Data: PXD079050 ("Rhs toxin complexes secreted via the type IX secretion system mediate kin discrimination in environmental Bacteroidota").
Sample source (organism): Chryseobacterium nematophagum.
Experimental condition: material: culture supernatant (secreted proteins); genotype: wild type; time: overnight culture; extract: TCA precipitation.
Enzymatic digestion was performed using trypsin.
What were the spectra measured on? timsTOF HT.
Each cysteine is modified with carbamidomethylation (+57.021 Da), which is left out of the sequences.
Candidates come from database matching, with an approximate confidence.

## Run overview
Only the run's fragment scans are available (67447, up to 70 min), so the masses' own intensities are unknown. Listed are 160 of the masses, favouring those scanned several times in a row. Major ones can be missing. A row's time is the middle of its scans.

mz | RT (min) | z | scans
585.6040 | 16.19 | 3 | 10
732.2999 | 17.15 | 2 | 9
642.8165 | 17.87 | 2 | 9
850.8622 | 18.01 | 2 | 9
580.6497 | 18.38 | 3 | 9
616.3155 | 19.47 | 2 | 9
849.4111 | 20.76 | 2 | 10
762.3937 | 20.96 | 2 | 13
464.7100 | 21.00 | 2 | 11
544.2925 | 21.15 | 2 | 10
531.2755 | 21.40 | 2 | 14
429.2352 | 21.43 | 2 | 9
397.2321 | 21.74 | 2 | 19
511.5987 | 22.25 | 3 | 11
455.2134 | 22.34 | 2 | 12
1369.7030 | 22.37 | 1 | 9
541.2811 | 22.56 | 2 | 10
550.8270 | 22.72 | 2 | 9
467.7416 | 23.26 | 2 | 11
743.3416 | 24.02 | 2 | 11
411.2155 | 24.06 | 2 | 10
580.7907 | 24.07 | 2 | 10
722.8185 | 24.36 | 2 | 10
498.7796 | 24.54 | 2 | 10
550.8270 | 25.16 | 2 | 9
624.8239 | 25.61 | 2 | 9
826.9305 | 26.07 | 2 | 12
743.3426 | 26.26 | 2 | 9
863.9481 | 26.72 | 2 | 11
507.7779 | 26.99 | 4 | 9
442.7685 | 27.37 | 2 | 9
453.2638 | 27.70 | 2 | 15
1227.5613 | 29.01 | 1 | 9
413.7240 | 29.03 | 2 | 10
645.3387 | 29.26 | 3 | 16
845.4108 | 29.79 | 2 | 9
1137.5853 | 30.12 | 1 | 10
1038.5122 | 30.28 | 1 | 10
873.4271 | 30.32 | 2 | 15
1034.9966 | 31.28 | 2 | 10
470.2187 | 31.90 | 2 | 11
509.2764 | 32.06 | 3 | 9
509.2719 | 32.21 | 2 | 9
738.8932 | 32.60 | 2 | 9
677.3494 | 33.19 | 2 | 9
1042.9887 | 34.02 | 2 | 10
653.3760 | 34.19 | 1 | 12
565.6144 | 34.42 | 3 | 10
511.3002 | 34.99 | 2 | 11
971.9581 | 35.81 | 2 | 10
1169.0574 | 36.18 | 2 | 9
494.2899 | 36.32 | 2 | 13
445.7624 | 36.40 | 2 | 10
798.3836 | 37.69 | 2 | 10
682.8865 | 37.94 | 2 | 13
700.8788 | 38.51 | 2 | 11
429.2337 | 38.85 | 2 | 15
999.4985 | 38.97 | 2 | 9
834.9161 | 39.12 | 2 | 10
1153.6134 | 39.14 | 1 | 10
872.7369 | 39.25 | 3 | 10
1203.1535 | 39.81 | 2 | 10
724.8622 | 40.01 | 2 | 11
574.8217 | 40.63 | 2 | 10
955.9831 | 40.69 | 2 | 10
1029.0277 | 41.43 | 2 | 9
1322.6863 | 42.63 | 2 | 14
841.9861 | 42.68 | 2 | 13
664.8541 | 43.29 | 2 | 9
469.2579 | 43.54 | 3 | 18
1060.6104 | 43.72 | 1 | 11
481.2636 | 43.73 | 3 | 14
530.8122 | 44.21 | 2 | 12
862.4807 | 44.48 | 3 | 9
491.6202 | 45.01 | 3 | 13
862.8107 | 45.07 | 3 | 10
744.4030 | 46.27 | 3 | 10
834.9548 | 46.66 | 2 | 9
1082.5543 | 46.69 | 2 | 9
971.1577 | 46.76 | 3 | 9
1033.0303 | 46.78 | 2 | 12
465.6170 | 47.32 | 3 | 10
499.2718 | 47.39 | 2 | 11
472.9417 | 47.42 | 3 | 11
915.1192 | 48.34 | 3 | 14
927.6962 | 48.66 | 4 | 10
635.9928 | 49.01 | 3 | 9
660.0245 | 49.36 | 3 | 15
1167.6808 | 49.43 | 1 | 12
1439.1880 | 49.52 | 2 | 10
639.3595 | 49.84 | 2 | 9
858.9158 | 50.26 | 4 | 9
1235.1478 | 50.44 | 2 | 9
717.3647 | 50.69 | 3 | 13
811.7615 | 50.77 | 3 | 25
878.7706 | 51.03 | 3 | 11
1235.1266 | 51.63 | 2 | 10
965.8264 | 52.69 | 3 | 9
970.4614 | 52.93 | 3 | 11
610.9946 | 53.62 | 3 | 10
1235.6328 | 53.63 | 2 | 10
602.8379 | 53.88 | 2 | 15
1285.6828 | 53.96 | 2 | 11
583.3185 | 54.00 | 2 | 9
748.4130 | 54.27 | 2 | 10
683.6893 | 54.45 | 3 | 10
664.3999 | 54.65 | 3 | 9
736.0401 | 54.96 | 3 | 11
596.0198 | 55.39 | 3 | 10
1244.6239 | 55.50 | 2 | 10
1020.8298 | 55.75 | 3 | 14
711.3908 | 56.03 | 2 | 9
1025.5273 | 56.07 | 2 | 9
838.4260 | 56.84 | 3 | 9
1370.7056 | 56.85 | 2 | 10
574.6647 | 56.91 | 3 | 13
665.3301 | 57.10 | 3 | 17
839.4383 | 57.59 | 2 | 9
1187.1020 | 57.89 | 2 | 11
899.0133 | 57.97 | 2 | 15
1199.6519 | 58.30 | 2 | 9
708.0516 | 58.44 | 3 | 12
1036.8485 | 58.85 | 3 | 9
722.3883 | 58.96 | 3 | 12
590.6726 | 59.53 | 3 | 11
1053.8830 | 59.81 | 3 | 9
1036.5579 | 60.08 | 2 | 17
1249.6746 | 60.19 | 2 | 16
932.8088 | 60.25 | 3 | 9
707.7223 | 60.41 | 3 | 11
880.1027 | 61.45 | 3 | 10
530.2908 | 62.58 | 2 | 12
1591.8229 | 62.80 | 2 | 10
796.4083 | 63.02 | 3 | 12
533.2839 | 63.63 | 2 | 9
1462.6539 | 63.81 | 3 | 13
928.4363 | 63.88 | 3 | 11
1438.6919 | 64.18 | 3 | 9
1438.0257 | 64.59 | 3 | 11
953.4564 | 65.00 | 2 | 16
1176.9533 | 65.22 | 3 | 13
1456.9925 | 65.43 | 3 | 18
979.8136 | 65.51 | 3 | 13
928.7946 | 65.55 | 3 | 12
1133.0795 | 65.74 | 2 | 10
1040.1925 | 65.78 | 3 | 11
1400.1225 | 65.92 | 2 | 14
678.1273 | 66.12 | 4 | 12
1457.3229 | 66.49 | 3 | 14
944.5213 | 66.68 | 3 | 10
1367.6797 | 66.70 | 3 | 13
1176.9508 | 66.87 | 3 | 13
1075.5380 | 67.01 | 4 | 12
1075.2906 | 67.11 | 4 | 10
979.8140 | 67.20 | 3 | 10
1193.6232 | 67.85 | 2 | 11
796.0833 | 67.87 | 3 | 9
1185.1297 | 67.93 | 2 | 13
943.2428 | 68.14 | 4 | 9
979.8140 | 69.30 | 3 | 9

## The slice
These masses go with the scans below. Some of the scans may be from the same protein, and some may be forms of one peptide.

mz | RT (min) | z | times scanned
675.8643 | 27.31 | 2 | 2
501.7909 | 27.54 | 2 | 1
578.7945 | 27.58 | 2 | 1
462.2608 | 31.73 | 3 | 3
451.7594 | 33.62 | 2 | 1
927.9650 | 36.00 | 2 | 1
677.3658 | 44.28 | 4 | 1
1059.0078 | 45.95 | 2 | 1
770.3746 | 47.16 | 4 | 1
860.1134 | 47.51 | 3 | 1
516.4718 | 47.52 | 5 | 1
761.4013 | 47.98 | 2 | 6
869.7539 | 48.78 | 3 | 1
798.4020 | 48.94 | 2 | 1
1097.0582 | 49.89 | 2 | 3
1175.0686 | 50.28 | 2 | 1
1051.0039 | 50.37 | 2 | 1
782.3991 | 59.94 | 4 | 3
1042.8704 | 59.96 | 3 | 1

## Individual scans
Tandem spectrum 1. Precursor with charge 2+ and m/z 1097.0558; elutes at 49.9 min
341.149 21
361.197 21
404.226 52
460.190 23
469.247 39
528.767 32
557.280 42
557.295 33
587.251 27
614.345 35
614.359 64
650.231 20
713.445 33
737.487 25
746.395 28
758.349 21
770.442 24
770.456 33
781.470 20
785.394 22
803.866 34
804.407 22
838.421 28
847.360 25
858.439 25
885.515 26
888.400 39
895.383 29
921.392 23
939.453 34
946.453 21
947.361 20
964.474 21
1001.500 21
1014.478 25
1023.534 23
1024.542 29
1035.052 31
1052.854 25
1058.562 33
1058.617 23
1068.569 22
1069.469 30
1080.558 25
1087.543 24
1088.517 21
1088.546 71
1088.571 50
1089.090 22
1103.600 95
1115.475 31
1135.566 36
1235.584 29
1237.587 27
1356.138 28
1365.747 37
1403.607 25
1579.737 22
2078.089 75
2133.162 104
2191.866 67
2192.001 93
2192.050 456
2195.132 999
Candidate: none found

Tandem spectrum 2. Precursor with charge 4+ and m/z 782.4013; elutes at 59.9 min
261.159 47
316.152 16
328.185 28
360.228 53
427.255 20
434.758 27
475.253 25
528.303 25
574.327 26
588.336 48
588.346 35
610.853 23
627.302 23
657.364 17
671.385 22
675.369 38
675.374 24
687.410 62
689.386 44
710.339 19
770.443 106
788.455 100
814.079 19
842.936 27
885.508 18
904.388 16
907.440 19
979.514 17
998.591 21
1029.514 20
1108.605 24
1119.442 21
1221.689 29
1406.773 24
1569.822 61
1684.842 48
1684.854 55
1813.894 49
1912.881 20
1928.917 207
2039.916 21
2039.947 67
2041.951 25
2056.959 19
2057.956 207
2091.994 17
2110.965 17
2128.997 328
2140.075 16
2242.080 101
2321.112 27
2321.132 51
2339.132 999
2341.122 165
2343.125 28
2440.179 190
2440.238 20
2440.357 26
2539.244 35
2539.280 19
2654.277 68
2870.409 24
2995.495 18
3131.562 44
Candidate: LFVIDVTPLAEDEDYADIKDELAEFKK
Estimated probability: 99%
Also possible: n/a
Source protein: Peptide deformylase (def, A0A3M7LC50)
Fragment annotation: y(8) = 979.514, y(10)^2+ = 610.853, y(12) = 1406.773, y(13) = 1569.822, y(14) = 1684.842, y(14)^2+ = 842.936, y(15) = 1813.894, y(15)^2+ = 907.440, y(16) = 1928.917, y(17) = 2057.956, y(18) = 2128.997, y(18)^3+ = 710.339, y(19) = 2242.080, y(20) = 2339.132, y(21) = 2440.179, y(22) = 2539.244, y(23) = 2654.277, b(2) = 261.159, b(3) = 360.228, b(5) = 588.336, b(6) = 687.410, b(7) = 788.455, b(8) = 885.508, b(9) = 998.591, y(17)-H2O = 2039.947, y(18)-H2O = 2110.965, y(20)-H2O = 2321.112, y(26)-H2O = 2995.495, b(7)-H2O = 770.443, internal DVT = 316.152, internal VID = 328.185, internal VIDV = 427.255, internal FVID = 475.253

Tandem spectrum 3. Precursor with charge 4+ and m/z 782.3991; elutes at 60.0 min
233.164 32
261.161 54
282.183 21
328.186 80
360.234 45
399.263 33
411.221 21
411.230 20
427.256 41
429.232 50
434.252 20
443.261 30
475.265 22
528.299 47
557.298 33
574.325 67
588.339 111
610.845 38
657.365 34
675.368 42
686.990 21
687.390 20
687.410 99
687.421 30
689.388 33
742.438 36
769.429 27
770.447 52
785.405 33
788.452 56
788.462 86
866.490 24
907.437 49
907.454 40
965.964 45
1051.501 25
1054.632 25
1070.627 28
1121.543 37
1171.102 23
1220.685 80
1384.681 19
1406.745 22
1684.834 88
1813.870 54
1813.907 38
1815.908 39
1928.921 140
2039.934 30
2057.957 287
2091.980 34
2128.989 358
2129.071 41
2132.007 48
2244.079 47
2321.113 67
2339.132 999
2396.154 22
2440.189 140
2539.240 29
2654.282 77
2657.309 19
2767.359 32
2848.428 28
The same precursor as scan 2 and at about the same time. Shared peaks include that scan's y(15)^2+, y(16), y(17), y(18), y(20), y(21), y(22) and y(23).
Candidate: LFVIDVTPLAEDEDYADIKDELAEFKK
Estimated probability: 99%
Also possible: n/a
Source protein: Peptide deformylase (def, A0A3M7LC50)
Fragment annotation: y(10) = 1220.685, y(10)^2+ = 610.845, y(12) = 1406.745, y(13)^2+ = 785.405, y(14) = 1684.834, y(15) = 1813.870, y(15)^2+ = 907.454, y(16) = 1928.921, y(17) = 2057.957, y(18) = 2128.989, y(19)^2+ = 1121.543, y(20) = 2339.132, y(21) = 2440.189, y(22) = 2539.240, y(23) = 2654.282, y(24) = 2767.359, b(2) = 261.161, b(3) = 360.234, b(5) = 588.339, b(6) = 687.410, b(7) = 788.452, y(17)-H2O = 2039.934, y(20)-H2O = 2321.113, y(25)-H2O = 2848.428, b(7)-H2O = 770.447, a(2) = 233.164, internal PLA = 282.183, internal VID = 328.186, internal PLAE = 411.221, internal VIDV = 427.256, internal IDVT = 429.232

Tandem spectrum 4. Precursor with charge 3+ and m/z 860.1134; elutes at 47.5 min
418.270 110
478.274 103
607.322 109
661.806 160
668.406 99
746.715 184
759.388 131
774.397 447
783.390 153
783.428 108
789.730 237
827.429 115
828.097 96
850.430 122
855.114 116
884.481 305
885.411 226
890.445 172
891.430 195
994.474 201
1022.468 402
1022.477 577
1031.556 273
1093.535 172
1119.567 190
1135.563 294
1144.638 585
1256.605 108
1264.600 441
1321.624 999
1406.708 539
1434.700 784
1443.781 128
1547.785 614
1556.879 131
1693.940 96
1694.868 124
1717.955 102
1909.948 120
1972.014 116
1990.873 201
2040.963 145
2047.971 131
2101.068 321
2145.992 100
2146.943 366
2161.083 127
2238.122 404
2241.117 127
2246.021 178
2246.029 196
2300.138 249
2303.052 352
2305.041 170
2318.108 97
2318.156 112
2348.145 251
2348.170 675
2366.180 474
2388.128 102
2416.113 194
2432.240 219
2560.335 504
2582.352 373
Candidate: VIQHEYDHIEGILFTDHLSALK
Estimated probability: 99%
Also possible: n/a
Source protein: Peptide deformylase (def, A0A3M7LC50)
Fragment annotation: y(4) = 418.270, y(6) = 668.406, y(7) = 783.428, y(8) = 884.481, y(9) = 1031.556, y(10) = 1144.638, y(13) = 1443.781, y(14) = 1556.879, y(15) = 1693.940, y(17) = 1972.014, y(18) = 2101.068, y(19) = 2238.122, y(19)^2+ = 1119.567, y(19)^3+ = 746.715, y(20) = 2366.180, b(4) = 478.274, b(5) = 607.322, b(7) = 885.411, b(8) = 1022.468, b(9) = 1135.563, b(10) = 1264.600, b(11) = 1321.624, b(12) = 1434.700, b(13) = 1547.785, b(13)^2+ = 774.397, b(14) = 1694.868, b(17) = 2047.971, b(18) = 2161.083, b(21) = 2432.240, y(20)-H2O = 2348.170, a(8) = 994.474, a(12) = 1406.708

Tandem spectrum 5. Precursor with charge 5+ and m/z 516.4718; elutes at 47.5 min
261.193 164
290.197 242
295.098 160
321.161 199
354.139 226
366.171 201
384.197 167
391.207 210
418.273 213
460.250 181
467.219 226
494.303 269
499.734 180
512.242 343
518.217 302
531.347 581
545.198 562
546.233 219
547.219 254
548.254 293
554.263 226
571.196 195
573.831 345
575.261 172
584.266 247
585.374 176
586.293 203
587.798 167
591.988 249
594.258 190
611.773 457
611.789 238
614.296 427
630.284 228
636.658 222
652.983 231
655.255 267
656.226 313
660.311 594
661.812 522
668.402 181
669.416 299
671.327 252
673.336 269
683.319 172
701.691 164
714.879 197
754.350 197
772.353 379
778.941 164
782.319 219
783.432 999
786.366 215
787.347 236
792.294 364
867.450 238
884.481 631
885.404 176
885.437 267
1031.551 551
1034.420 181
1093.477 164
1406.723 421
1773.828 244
Same neutral mass as scan 4, at another charge and at about the same time. The peaks in common include that scan's b(7), y(4), y(6), y(7), y(8) and y(9).
Candidate: VIQHEYDHIEGILFTDHLSALK
Estimated probability: 90%
Also possible: n/a
Source protein: Peptide deformylase (def, A0A3M7LC50)
Fragment annotation: y(4) = 418.273, y(5) = 531.347, y(6) = 668.402, y(7) = 783.432, y(8) = 884.481, y(9) = 1031.551, y(14)^2+ = 778.941, b(7) = 885.404, y(8)-NH3 = 867.450, internal TDH = 354.139, internal HEYD = 545.198

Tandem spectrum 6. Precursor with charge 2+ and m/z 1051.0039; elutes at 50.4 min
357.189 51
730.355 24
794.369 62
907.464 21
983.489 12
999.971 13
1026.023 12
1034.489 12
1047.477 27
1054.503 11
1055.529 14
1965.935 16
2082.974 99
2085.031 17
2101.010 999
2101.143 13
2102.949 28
Candidate: NKNPEFSMVFIAFNGEEK
Estimated probability: 90%
Also possible: n/a
Source protein: Peptidase M28 (D1632_03190, A0A3M7LE16)
Fragment annotation: y(7) = 794.369, y(8) = 907.464, y(9) = 1054.503, b(3) = 357.189, b(6) = 730.355, b(9) = 1047.477, precursor = 2101.010

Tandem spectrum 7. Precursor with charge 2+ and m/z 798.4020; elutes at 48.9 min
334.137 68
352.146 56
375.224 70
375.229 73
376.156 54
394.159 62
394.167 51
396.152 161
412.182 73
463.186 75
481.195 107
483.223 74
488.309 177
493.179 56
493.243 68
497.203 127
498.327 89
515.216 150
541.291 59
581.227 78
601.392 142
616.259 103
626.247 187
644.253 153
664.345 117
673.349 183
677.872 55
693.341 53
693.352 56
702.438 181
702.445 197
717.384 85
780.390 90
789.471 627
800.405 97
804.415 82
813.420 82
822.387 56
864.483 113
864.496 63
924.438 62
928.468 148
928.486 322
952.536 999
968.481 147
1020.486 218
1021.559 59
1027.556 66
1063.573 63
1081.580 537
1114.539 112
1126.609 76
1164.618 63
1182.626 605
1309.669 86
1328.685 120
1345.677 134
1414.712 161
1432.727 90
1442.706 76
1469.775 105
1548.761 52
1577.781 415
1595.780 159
Candidate: YSYTEYSTLLDIK
Estimated probability: 99%
Also possible: n/a
Source protein: S1/P1 Nuclease (D1632_11475, A0A3M7L8B2)
Fragment annotation: y(3) = 375.224, y(4) = 488.309, y(5) = 601.392, y(6) = 702.438, y(7) = 789.471, y(8) = 952.536, y(9) = 1081.580, y(9)^2+ = 541.291, y(10) = 1182.626, y(11) = 1345.677, y(11)^2+ = 673.349, y(12) = 1432.727, b(4) = 515.216, b(5) = 644.253, y(9)-H2O = 1063.573, y(10)-H2O = 1164.618, y(11)-H2O^2+ = 664.345, y(12)-H2O = 1414.712, b(3)-H2O = 396.152, b(4)-H2O = 497.203, b(5)-H2O = 626.247, a(5) = 616.259, precursor = 1595.780, internal YTE = 394.159, internal SYTE = 481.195

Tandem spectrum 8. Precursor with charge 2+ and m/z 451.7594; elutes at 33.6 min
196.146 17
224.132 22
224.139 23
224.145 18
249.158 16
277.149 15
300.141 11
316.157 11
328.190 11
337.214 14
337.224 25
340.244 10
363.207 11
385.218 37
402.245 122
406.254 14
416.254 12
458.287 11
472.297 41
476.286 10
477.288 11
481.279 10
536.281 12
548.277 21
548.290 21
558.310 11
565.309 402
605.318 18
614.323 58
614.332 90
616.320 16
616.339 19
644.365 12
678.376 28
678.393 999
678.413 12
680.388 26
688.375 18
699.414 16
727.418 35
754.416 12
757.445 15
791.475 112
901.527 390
Candidate: (pyro)-QLLYGGLR
Estimated probability: 50%
Also possible: (pyro)-QLLYGGIR (prob. 50%)
Source protein: S1/P1 Nuclease (D1632_11475, A0A3M7L8B2)
Fragment annotation (top candidate): y(4) = 402.245, y(5) = 565.309, y(6) = 678.393, y(7) = 791.475, y(4)-NH3 = 385.218, y(5)-NH3 = 548.277

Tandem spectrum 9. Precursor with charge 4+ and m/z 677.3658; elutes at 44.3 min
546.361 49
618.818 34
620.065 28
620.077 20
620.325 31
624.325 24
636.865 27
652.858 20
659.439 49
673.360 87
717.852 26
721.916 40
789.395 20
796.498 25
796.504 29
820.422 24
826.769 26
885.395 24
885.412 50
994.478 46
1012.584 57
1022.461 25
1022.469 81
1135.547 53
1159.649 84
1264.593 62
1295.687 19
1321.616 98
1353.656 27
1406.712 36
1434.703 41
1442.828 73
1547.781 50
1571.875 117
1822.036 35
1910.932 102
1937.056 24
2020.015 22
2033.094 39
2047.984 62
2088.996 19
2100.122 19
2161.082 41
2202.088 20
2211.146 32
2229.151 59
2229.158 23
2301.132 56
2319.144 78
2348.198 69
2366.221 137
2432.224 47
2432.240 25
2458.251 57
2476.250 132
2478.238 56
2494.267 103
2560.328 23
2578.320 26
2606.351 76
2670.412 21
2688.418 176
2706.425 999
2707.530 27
Compared with scan 5, the neutral mass is about 128.11 Da heavier. Recurring here: scan 5's b(7). Shifted by that mass: that scan's y(6) to 796.504 (y(7) here), y(8) to 1012.584 (y(9) here), y(9) to 1159.649 (y(10) here).
Candidate: VIQHEYDHIEGILFTDHLSALKK
Estimated probability: 99%
Also possible: n/a
Source protein: Peptide deformylase (def, A0A3M7LC50)
Fragment annotation: y(5) = 546.361, y(6) = 659.439, y(7) = 796.504, y(9) = 1012.584, y(10) = 1159.649, y(11)^2+ = 636.865, y(13) = 1442.828, y(13)^2+ = 721.916, y(14) = 1571.875, y(16) = 1822.036, y(17) = 1937.056, y(18) = 2100.122, y(19) = 2229.158, y(20) = 2366.221, y(20)^3+ = 789.395, y(21) = 2494.267, y(21)^4+ = 624.325, b(7) = 885.412, b(8) = 1022.469, b(9) = 1135.547, b(10) = 1264.593, b(11) = 1321.616, b(12) = 1434.703, b(12)^2+ = 717.852, b(13) = 1547.781, b(16) = 1910.932, b(17) = 2047.984, b(18) = 2161.082, b(20) = 2319.144, b(21) = 2432.224, b(22) = 2560.328, y(19)-H2O = 2211.146, y(20)-H2O = 2348.198, y(21)-H2O = 2476.250, y(22)-NH3^2+ = 1295.687, b(20)-H2O = 2301.132, a(8) = 994.478, a(12) = 1406.712, precursor = 2706.425

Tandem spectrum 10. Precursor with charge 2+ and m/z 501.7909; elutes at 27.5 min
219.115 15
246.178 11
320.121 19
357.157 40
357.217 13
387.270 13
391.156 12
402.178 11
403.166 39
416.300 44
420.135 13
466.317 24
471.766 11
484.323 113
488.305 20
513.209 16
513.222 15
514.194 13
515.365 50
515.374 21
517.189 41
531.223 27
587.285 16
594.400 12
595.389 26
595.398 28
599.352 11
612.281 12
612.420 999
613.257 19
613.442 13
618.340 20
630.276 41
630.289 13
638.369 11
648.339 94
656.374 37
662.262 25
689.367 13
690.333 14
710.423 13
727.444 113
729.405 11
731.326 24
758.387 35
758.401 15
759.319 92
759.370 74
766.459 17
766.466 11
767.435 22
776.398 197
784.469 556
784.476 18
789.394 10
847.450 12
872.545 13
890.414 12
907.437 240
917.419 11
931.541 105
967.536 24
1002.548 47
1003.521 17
Candidate: AFGDPVLRK
Estimated probability: 99%
Also possible: n/a
Source protein: Peptide deformylase (def, A0A3M7LC50)
Fragment annotation: y(3) = 416.300, y(4) = 515.365, y(5) = 612.420, y(6) = 727.444, y(7) = 784.469, y(8) = 931.541, b(2) = 219.115, b(4) = 391.156, b(6) = 587.285, y(5)-NH3 = 595.389, y(6)-NH3 = 710.423, y(7)-H2O = 766.459, y(7)-NH3 = 767.435, internal PVLR = 466.317

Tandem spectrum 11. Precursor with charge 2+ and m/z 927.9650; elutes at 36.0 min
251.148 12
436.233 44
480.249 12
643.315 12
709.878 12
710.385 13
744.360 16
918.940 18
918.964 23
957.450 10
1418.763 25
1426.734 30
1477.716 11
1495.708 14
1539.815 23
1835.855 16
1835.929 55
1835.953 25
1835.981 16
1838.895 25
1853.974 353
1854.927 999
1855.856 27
Candidate: AEDLGGNKINVTYFGEK
Estimated probability: 90%
Also possible: n/a
Source protein: S1/P1 Nuclease (D1632_11475, A0A3M7L8B2)
Fragment annotation: y(4) = 480.249, y(5) = 643.315, y(6) = 744.360, y(8) = 957.450, y(13) = 1426.734, y(14) = 1539.815, precursor-H2O^2+ = 918.964, precursor = 1854.927

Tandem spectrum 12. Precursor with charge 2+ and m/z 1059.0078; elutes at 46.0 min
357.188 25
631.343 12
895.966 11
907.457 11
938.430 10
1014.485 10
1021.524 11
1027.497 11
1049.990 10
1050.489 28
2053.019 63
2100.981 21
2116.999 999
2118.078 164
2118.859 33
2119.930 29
Candidate: NKNPEFSM(ox)VFIAFNGEEK
Estimated probability: 60%
Also possible: n/a
Source protein: Peptidase M28 (D1632_03190, A0A3M7LE16), if the peptide is right
Fragment annotation: y(8) = 907.457, b(3) = 357.188, precursor-H2O^2+ = 1049.990, precursor-NH3^2+ = 1050.489, precursor = 2116.999

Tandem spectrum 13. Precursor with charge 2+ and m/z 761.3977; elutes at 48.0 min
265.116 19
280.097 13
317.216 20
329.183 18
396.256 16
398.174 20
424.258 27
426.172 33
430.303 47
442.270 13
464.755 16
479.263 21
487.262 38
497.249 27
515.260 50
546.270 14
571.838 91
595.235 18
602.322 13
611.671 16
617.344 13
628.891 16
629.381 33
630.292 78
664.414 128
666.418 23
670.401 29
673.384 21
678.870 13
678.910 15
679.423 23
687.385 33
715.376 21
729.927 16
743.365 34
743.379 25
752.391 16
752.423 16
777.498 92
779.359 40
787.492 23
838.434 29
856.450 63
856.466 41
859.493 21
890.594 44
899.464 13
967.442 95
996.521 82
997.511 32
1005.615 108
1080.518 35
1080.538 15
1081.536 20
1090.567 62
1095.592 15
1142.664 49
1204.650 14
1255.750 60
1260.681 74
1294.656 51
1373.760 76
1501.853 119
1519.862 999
Candidate: VQTILSTLASDDMK
Estimated probability: 90%
Also possible: n/a
Source protein: Peptidase M28 (D1632_03190, A0A3M7LE16)
Fragment annotation: y(5) = 595.235, y(7) = 779.359, y(9) = 967.442, y(10) = 1080.518, y(12) = 1294.656, b(3) = 329.183, b(4) = 442.270, b(4)-H2O = 424.258, precursor-H2O^2+ = 752.391

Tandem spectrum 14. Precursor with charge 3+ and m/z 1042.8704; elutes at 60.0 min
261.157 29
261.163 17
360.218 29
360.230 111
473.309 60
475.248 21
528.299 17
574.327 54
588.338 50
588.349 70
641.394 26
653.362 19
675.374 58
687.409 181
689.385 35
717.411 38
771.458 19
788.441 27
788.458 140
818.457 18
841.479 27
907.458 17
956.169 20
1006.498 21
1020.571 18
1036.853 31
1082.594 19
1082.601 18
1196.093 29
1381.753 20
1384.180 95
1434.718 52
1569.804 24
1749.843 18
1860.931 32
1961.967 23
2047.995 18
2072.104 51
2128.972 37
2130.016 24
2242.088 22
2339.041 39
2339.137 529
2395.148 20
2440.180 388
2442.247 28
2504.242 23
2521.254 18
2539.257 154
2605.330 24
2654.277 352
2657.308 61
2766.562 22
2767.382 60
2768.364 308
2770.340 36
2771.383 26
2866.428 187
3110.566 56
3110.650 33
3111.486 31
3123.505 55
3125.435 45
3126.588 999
Same neutral mass as scan 2, in a different charge state and at about the same time. The peaks in common include that scan's y(13), y(15)^2+, y(18), y(19), y(20), y(21), y(22) and y(23).
Candidate: LFVIDVTPLAEDEDYADIKDELAEFKK
Estimated probability: 90%
Also possible: n/a
Source protein: Peptide deformylase (def, A0A3M7LC50)
Fragment annotation: y(13) = 1569.804, y(15)^2+ = 907.458, y(18) = 2128.972, y(19) = 2242.088, y(20) = 2339.137, y(21) = 2440.180, y(22) = 2539.257, y(23) = 2654.277, y(24) = 2767.382, y(24)^2+ = 1384.180, y(25) = 2866.428, b(2) = 261.163, b(3) = 360.230, b(4) = 473.309, b(5) = 588.338, b(6) = 687.409, b(7) = 788.458, y(22)-H2O = 2521.254, precursor-H2O^3+ = 1036.853, precursor = 3126.588

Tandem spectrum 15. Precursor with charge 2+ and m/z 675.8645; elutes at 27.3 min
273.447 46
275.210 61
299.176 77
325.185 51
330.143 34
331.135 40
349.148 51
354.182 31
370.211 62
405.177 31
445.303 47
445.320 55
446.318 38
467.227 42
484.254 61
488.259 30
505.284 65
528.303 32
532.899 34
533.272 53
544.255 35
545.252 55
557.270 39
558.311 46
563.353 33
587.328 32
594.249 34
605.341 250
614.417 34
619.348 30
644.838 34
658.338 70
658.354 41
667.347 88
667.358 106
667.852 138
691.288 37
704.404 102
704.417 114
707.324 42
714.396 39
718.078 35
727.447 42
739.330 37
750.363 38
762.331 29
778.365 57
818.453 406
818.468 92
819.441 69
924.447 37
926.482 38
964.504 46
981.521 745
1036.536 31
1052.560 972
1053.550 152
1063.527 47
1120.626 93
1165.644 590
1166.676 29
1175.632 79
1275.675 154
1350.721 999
Candidate: GQIAYNVCGIKK
Estimated probability: 99%
Also possible: n/a
Source protein: Peptidase M28 (D1632_03190, A0A3M7LE16)
Fragment annotation: y(2) = 275.210, y(4) = 445.320, y(5) = 605.341, y(6) = 704.417, y(7) = 818.453, y(8) = 981.521, y(9) = 1052.560, y(10) = 1165.644, b(3) = 299.176, b(4) = 370.211, b(5) = 533.272, y(8)-NH3 = 964.504, precursor-NH3^2+ = 667.347, precursor = 1350.721, precursor-NH3^2+ 13C = 667.852

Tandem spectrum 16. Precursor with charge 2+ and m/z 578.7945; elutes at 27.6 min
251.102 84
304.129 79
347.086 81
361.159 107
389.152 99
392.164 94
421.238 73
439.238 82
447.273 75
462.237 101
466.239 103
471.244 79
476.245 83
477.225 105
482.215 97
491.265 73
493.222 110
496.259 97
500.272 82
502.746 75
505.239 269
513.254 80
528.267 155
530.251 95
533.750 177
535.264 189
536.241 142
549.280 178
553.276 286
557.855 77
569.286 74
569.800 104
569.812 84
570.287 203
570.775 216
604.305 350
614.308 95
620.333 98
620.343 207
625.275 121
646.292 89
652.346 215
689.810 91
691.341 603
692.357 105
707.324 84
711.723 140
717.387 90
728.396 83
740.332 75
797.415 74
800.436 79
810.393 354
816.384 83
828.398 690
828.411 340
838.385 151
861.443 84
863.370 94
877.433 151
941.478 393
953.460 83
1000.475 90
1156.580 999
Candidate: TNLHSVWDGK
Estimated probability: 99%
Also possible: n/a
Source protein: S1/P1 Nuclease (D1632_11475, A0A3M7L8B2)
Fragment annotation: y(4) = 505.239, y(5) = 604.305, y(6) = 691.341, y(7) = 828.398, y(8) = 941.478, y(8)^2+ = 471.244, y(9)^2+ = 528.267, b(4) = 466.239, b(5) = 553.276, b(6) = 652.346, b(8) = 953.460, b(8)^2+ = 477.225, y(7)-H2O = 810.393, y(8)-H2O^2+ = 462.237, b(5)-H2O = 535.264, b(5)-NH3 = 536.241, precursor-NH3^2+ = 570.287

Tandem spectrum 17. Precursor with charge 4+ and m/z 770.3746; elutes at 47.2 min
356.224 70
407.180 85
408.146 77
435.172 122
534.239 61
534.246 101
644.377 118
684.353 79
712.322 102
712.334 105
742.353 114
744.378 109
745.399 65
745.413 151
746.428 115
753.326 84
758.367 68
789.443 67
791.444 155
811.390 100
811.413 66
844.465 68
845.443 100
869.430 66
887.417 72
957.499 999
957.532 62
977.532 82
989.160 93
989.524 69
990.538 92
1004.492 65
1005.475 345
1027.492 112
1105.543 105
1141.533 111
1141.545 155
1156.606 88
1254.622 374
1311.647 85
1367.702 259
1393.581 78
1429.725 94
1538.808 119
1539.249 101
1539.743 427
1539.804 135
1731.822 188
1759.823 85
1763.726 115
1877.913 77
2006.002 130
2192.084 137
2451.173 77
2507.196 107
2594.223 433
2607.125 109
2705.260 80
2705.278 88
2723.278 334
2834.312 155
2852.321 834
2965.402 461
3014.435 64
Candidate: ILEESGEEWKFNEGCLSIPDVREDVK
Estimated probability: 90%
Also possible: n/a
Source protein: Peptide deformylase (def, A0A3M7LC50)
Fragment annotation: y(6) = 745.413, y(8) = 957.499, y(13)^2+ = 744.378, y(16) = 1877.913, y(17) = 2006.002, y(18) = 2192.084, y(21) = 2507.196, y(22) = 2594.223, y(23) = 2723.278, y(24) = 2852.321, y(25) = 2965.402, b(3) = 356.224, b(7) = 758.367, y(23)-H2O = 2705.260, y(24)-H2O = 2834.312, precursor^2+ = 1539.743

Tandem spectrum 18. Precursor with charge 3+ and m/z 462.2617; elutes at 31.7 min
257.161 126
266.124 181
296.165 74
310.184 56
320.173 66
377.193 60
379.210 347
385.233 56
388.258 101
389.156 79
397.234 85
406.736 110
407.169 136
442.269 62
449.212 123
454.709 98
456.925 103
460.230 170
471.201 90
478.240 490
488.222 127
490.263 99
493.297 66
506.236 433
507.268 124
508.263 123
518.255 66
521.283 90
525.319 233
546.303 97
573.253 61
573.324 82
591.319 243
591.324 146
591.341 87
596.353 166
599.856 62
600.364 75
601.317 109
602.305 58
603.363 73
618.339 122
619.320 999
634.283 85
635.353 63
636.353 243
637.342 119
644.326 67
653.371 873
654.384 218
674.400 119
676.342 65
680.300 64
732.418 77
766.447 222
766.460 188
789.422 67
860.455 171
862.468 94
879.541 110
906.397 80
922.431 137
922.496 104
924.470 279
Candidate: unidentified

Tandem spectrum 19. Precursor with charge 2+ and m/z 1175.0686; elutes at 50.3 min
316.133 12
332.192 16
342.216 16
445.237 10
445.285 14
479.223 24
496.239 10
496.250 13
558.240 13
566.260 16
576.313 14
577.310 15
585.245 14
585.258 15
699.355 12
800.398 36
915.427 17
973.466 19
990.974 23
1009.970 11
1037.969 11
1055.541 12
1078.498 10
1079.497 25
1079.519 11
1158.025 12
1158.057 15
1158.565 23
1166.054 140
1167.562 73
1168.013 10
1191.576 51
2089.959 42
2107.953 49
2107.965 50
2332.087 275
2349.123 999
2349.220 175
Candidate: QIQSGSLEEWLYDSHMIANK
Estimated probability: 90%
Also possible: n/a
Source protein: S1/P1 Nuclease (D1632_11475, A0A3M7L8B2)
Fragment annotation: y(3) = 332.192, y(4) = 445.285, y(5) = 576.313, y(7) = 800.398, y(8) = 915.427, y(9) = 1078.498, y(10) = 1191.576, y(18) = 2107.965, b(10) = 1158.565, y(18)-H2O = 2089.959, b(5)-H2O = 496.250, a(3) = 342.216, precursor-H2O^2+ = 1166.054

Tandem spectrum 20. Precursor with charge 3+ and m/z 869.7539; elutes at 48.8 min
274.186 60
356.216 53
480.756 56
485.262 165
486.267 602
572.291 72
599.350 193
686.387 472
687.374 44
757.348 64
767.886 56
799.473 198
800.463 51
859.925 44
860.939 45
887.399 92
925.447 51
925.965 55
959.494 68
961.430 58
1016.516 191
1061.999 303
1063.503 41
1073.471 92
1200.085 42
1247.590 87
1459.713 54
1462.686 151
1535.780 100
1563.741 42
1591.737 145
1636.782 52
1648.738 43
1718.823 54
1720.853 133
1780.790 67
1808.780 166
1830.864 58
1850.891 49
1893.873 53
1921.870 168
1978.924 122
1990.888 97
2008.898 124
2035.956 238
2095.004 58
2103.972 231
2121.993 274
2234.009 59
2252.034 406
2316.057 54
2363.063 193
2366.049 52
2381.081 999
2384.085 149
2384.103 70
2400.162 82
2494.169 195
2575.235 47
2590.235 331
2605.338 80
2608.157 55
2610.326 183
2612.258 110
Relative to scan 17, the neutral mass is about 471.23 Da lighter. The peaks in common include that scan's b(3). Shifted by that mass: scan 17's y(6) to 274.186 (y(2) here), y(8) to 486.267 (y(4) here), y(18) to 1720.853 (y(14) here), y(21) to 2035.956 (y(17) here), y(23) to 2252.034 (y(19) here).
Candidate: ILEESGEEWKFNEGCLSIPDVR
Estimated probability: 99%
Also possible: n/a
Source protein: Peptide deformylase (def, A0A3M7LC50)
Fragment annotation: y(2) = 274.186, y(4) = 486.267, y(5) = 599.350, y(6) = 686.387, y(7) = 799.473, y(8) = 959.494, y(9) = 1016.516, y(13)^2+ = 767.886, y(14) = 1720.853, y(14)^2+ = 860.939, y(15)^2+ = 925.447, y(16) = 1978.924, y(17) = 2035.956, y(18)^2+ = 1061.999, y(19) = 2252.034, y(20) = 2381.081, y(21) = 2494.169, y(21)^2+ = 1247.590, b(3) = 356.216, b(4) = 485.262, b(5) = 572.291, b(8) = 887.399, b(9) = 1073.471, b(12) = 1462.686, b(13) = 1591.737, b(14) = 1648.738, b(15) = 1808.780, b(16) = 1921.870, b(16)^2+ = 961.430, b(17) = 2008.898, b(18) = 2121.993, y(19)-H2O = 2234.009, y(20)-H2O = 2363.063, b(17)-H2O = 1990.888, b(18)-H2O = 2103.972, b(20)-H2O = 2316.057, a(13) = 1563.741, a(15) = 1780.790, a(16) = 1893.873

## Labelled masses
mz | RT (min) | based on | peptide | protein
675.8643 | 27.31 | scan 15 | GQIAYNVCGIKK | Peptidase M28 (A0A3M7LE16)
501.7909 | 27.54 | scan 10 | AFGDPVLRK | def
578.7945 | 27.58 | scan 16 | TNLHSVWDGK | S1/P1 Nuclease (A0A3M7L8B2)
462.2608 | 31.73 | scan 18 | unassigned | -
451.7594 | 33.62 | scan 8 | (pyro)-QLLYGGLR (I or L uncertain) | S1/P1 Nuclease (A0A3M7L8B2)
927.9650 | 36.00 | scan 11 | AEDLGGNKINVTYFGEK | S1/P1 Nuclease (A0A3M7L8B2)
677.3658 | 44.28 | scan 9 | VIQHEYDHIEGILFTDHLSALKK | def
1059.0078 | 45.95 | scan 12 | NKNPEFSM(ox)VFIAFNGEEK (uncertain) | Peptidase M28 (A0A3M7LE16), if the peptide is right
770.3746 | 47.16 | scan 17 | ILEESGEEWKFNEGCLSIPDVREDVK | def
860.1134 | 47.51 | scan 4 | VIQHEYDHIEGILFTDHLSALK | def
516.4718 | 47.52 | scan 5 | VIQHEYDHIEGILFTDHLSALK | def
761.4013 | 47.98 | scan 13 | VQTILSTLASDDMK | Peptidase M28 (A0A3M7LE16)
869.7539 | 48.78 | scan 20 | ILEESGEEWKFNEGCLSIPDVR | def
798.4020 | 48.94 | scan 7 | YSYTEYSTLLDIK | S1/P1 Nuclease (A0A3M7L8B2)
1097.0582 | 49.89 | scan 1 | unassigned | -
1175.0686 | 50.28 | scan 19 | QIQSGSLEEWLYDSHMIANK | S1/P1 Nuclease (A0A3M7L8B2)
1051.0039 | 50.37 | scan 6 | NKNPEFSMVFIAFNGEEK | Peptidase M28 (A0A3M7LE16)
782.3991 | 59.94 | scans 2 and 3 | LFVIDVTPLAEDEDYADIKDELAEFKK | def
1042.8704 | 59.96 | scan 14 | LFVIDVTPLAEDEDYADIKDELAEFKK | def

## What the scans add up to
- Scans 2, 3, 4, 5, 9, 10, 14, 17 and 20: 6 peptides of Peptide deformylase (def, A0A3M7LC50). These scans cover residues 7-15, 57-83, 90-115 and 143-165 of its 190 residues.
- Scans 6, 13 and 15: 3 peptides of Peptidase M28 (D1632_03190, A0A3M7LE16). These scans cover residues 29-42, 83-94 and 143-160 of its 310 residues. Scan 12 may belong here too.
- Scans 7, 8, 11, 16 and 19: 5 peptides of S1/P1 Nuclease (D1632_11475, A0A3M7L8B2). These scans cover residues 150-176, 183-195, 202-221 and 247-254 of its 263 residues.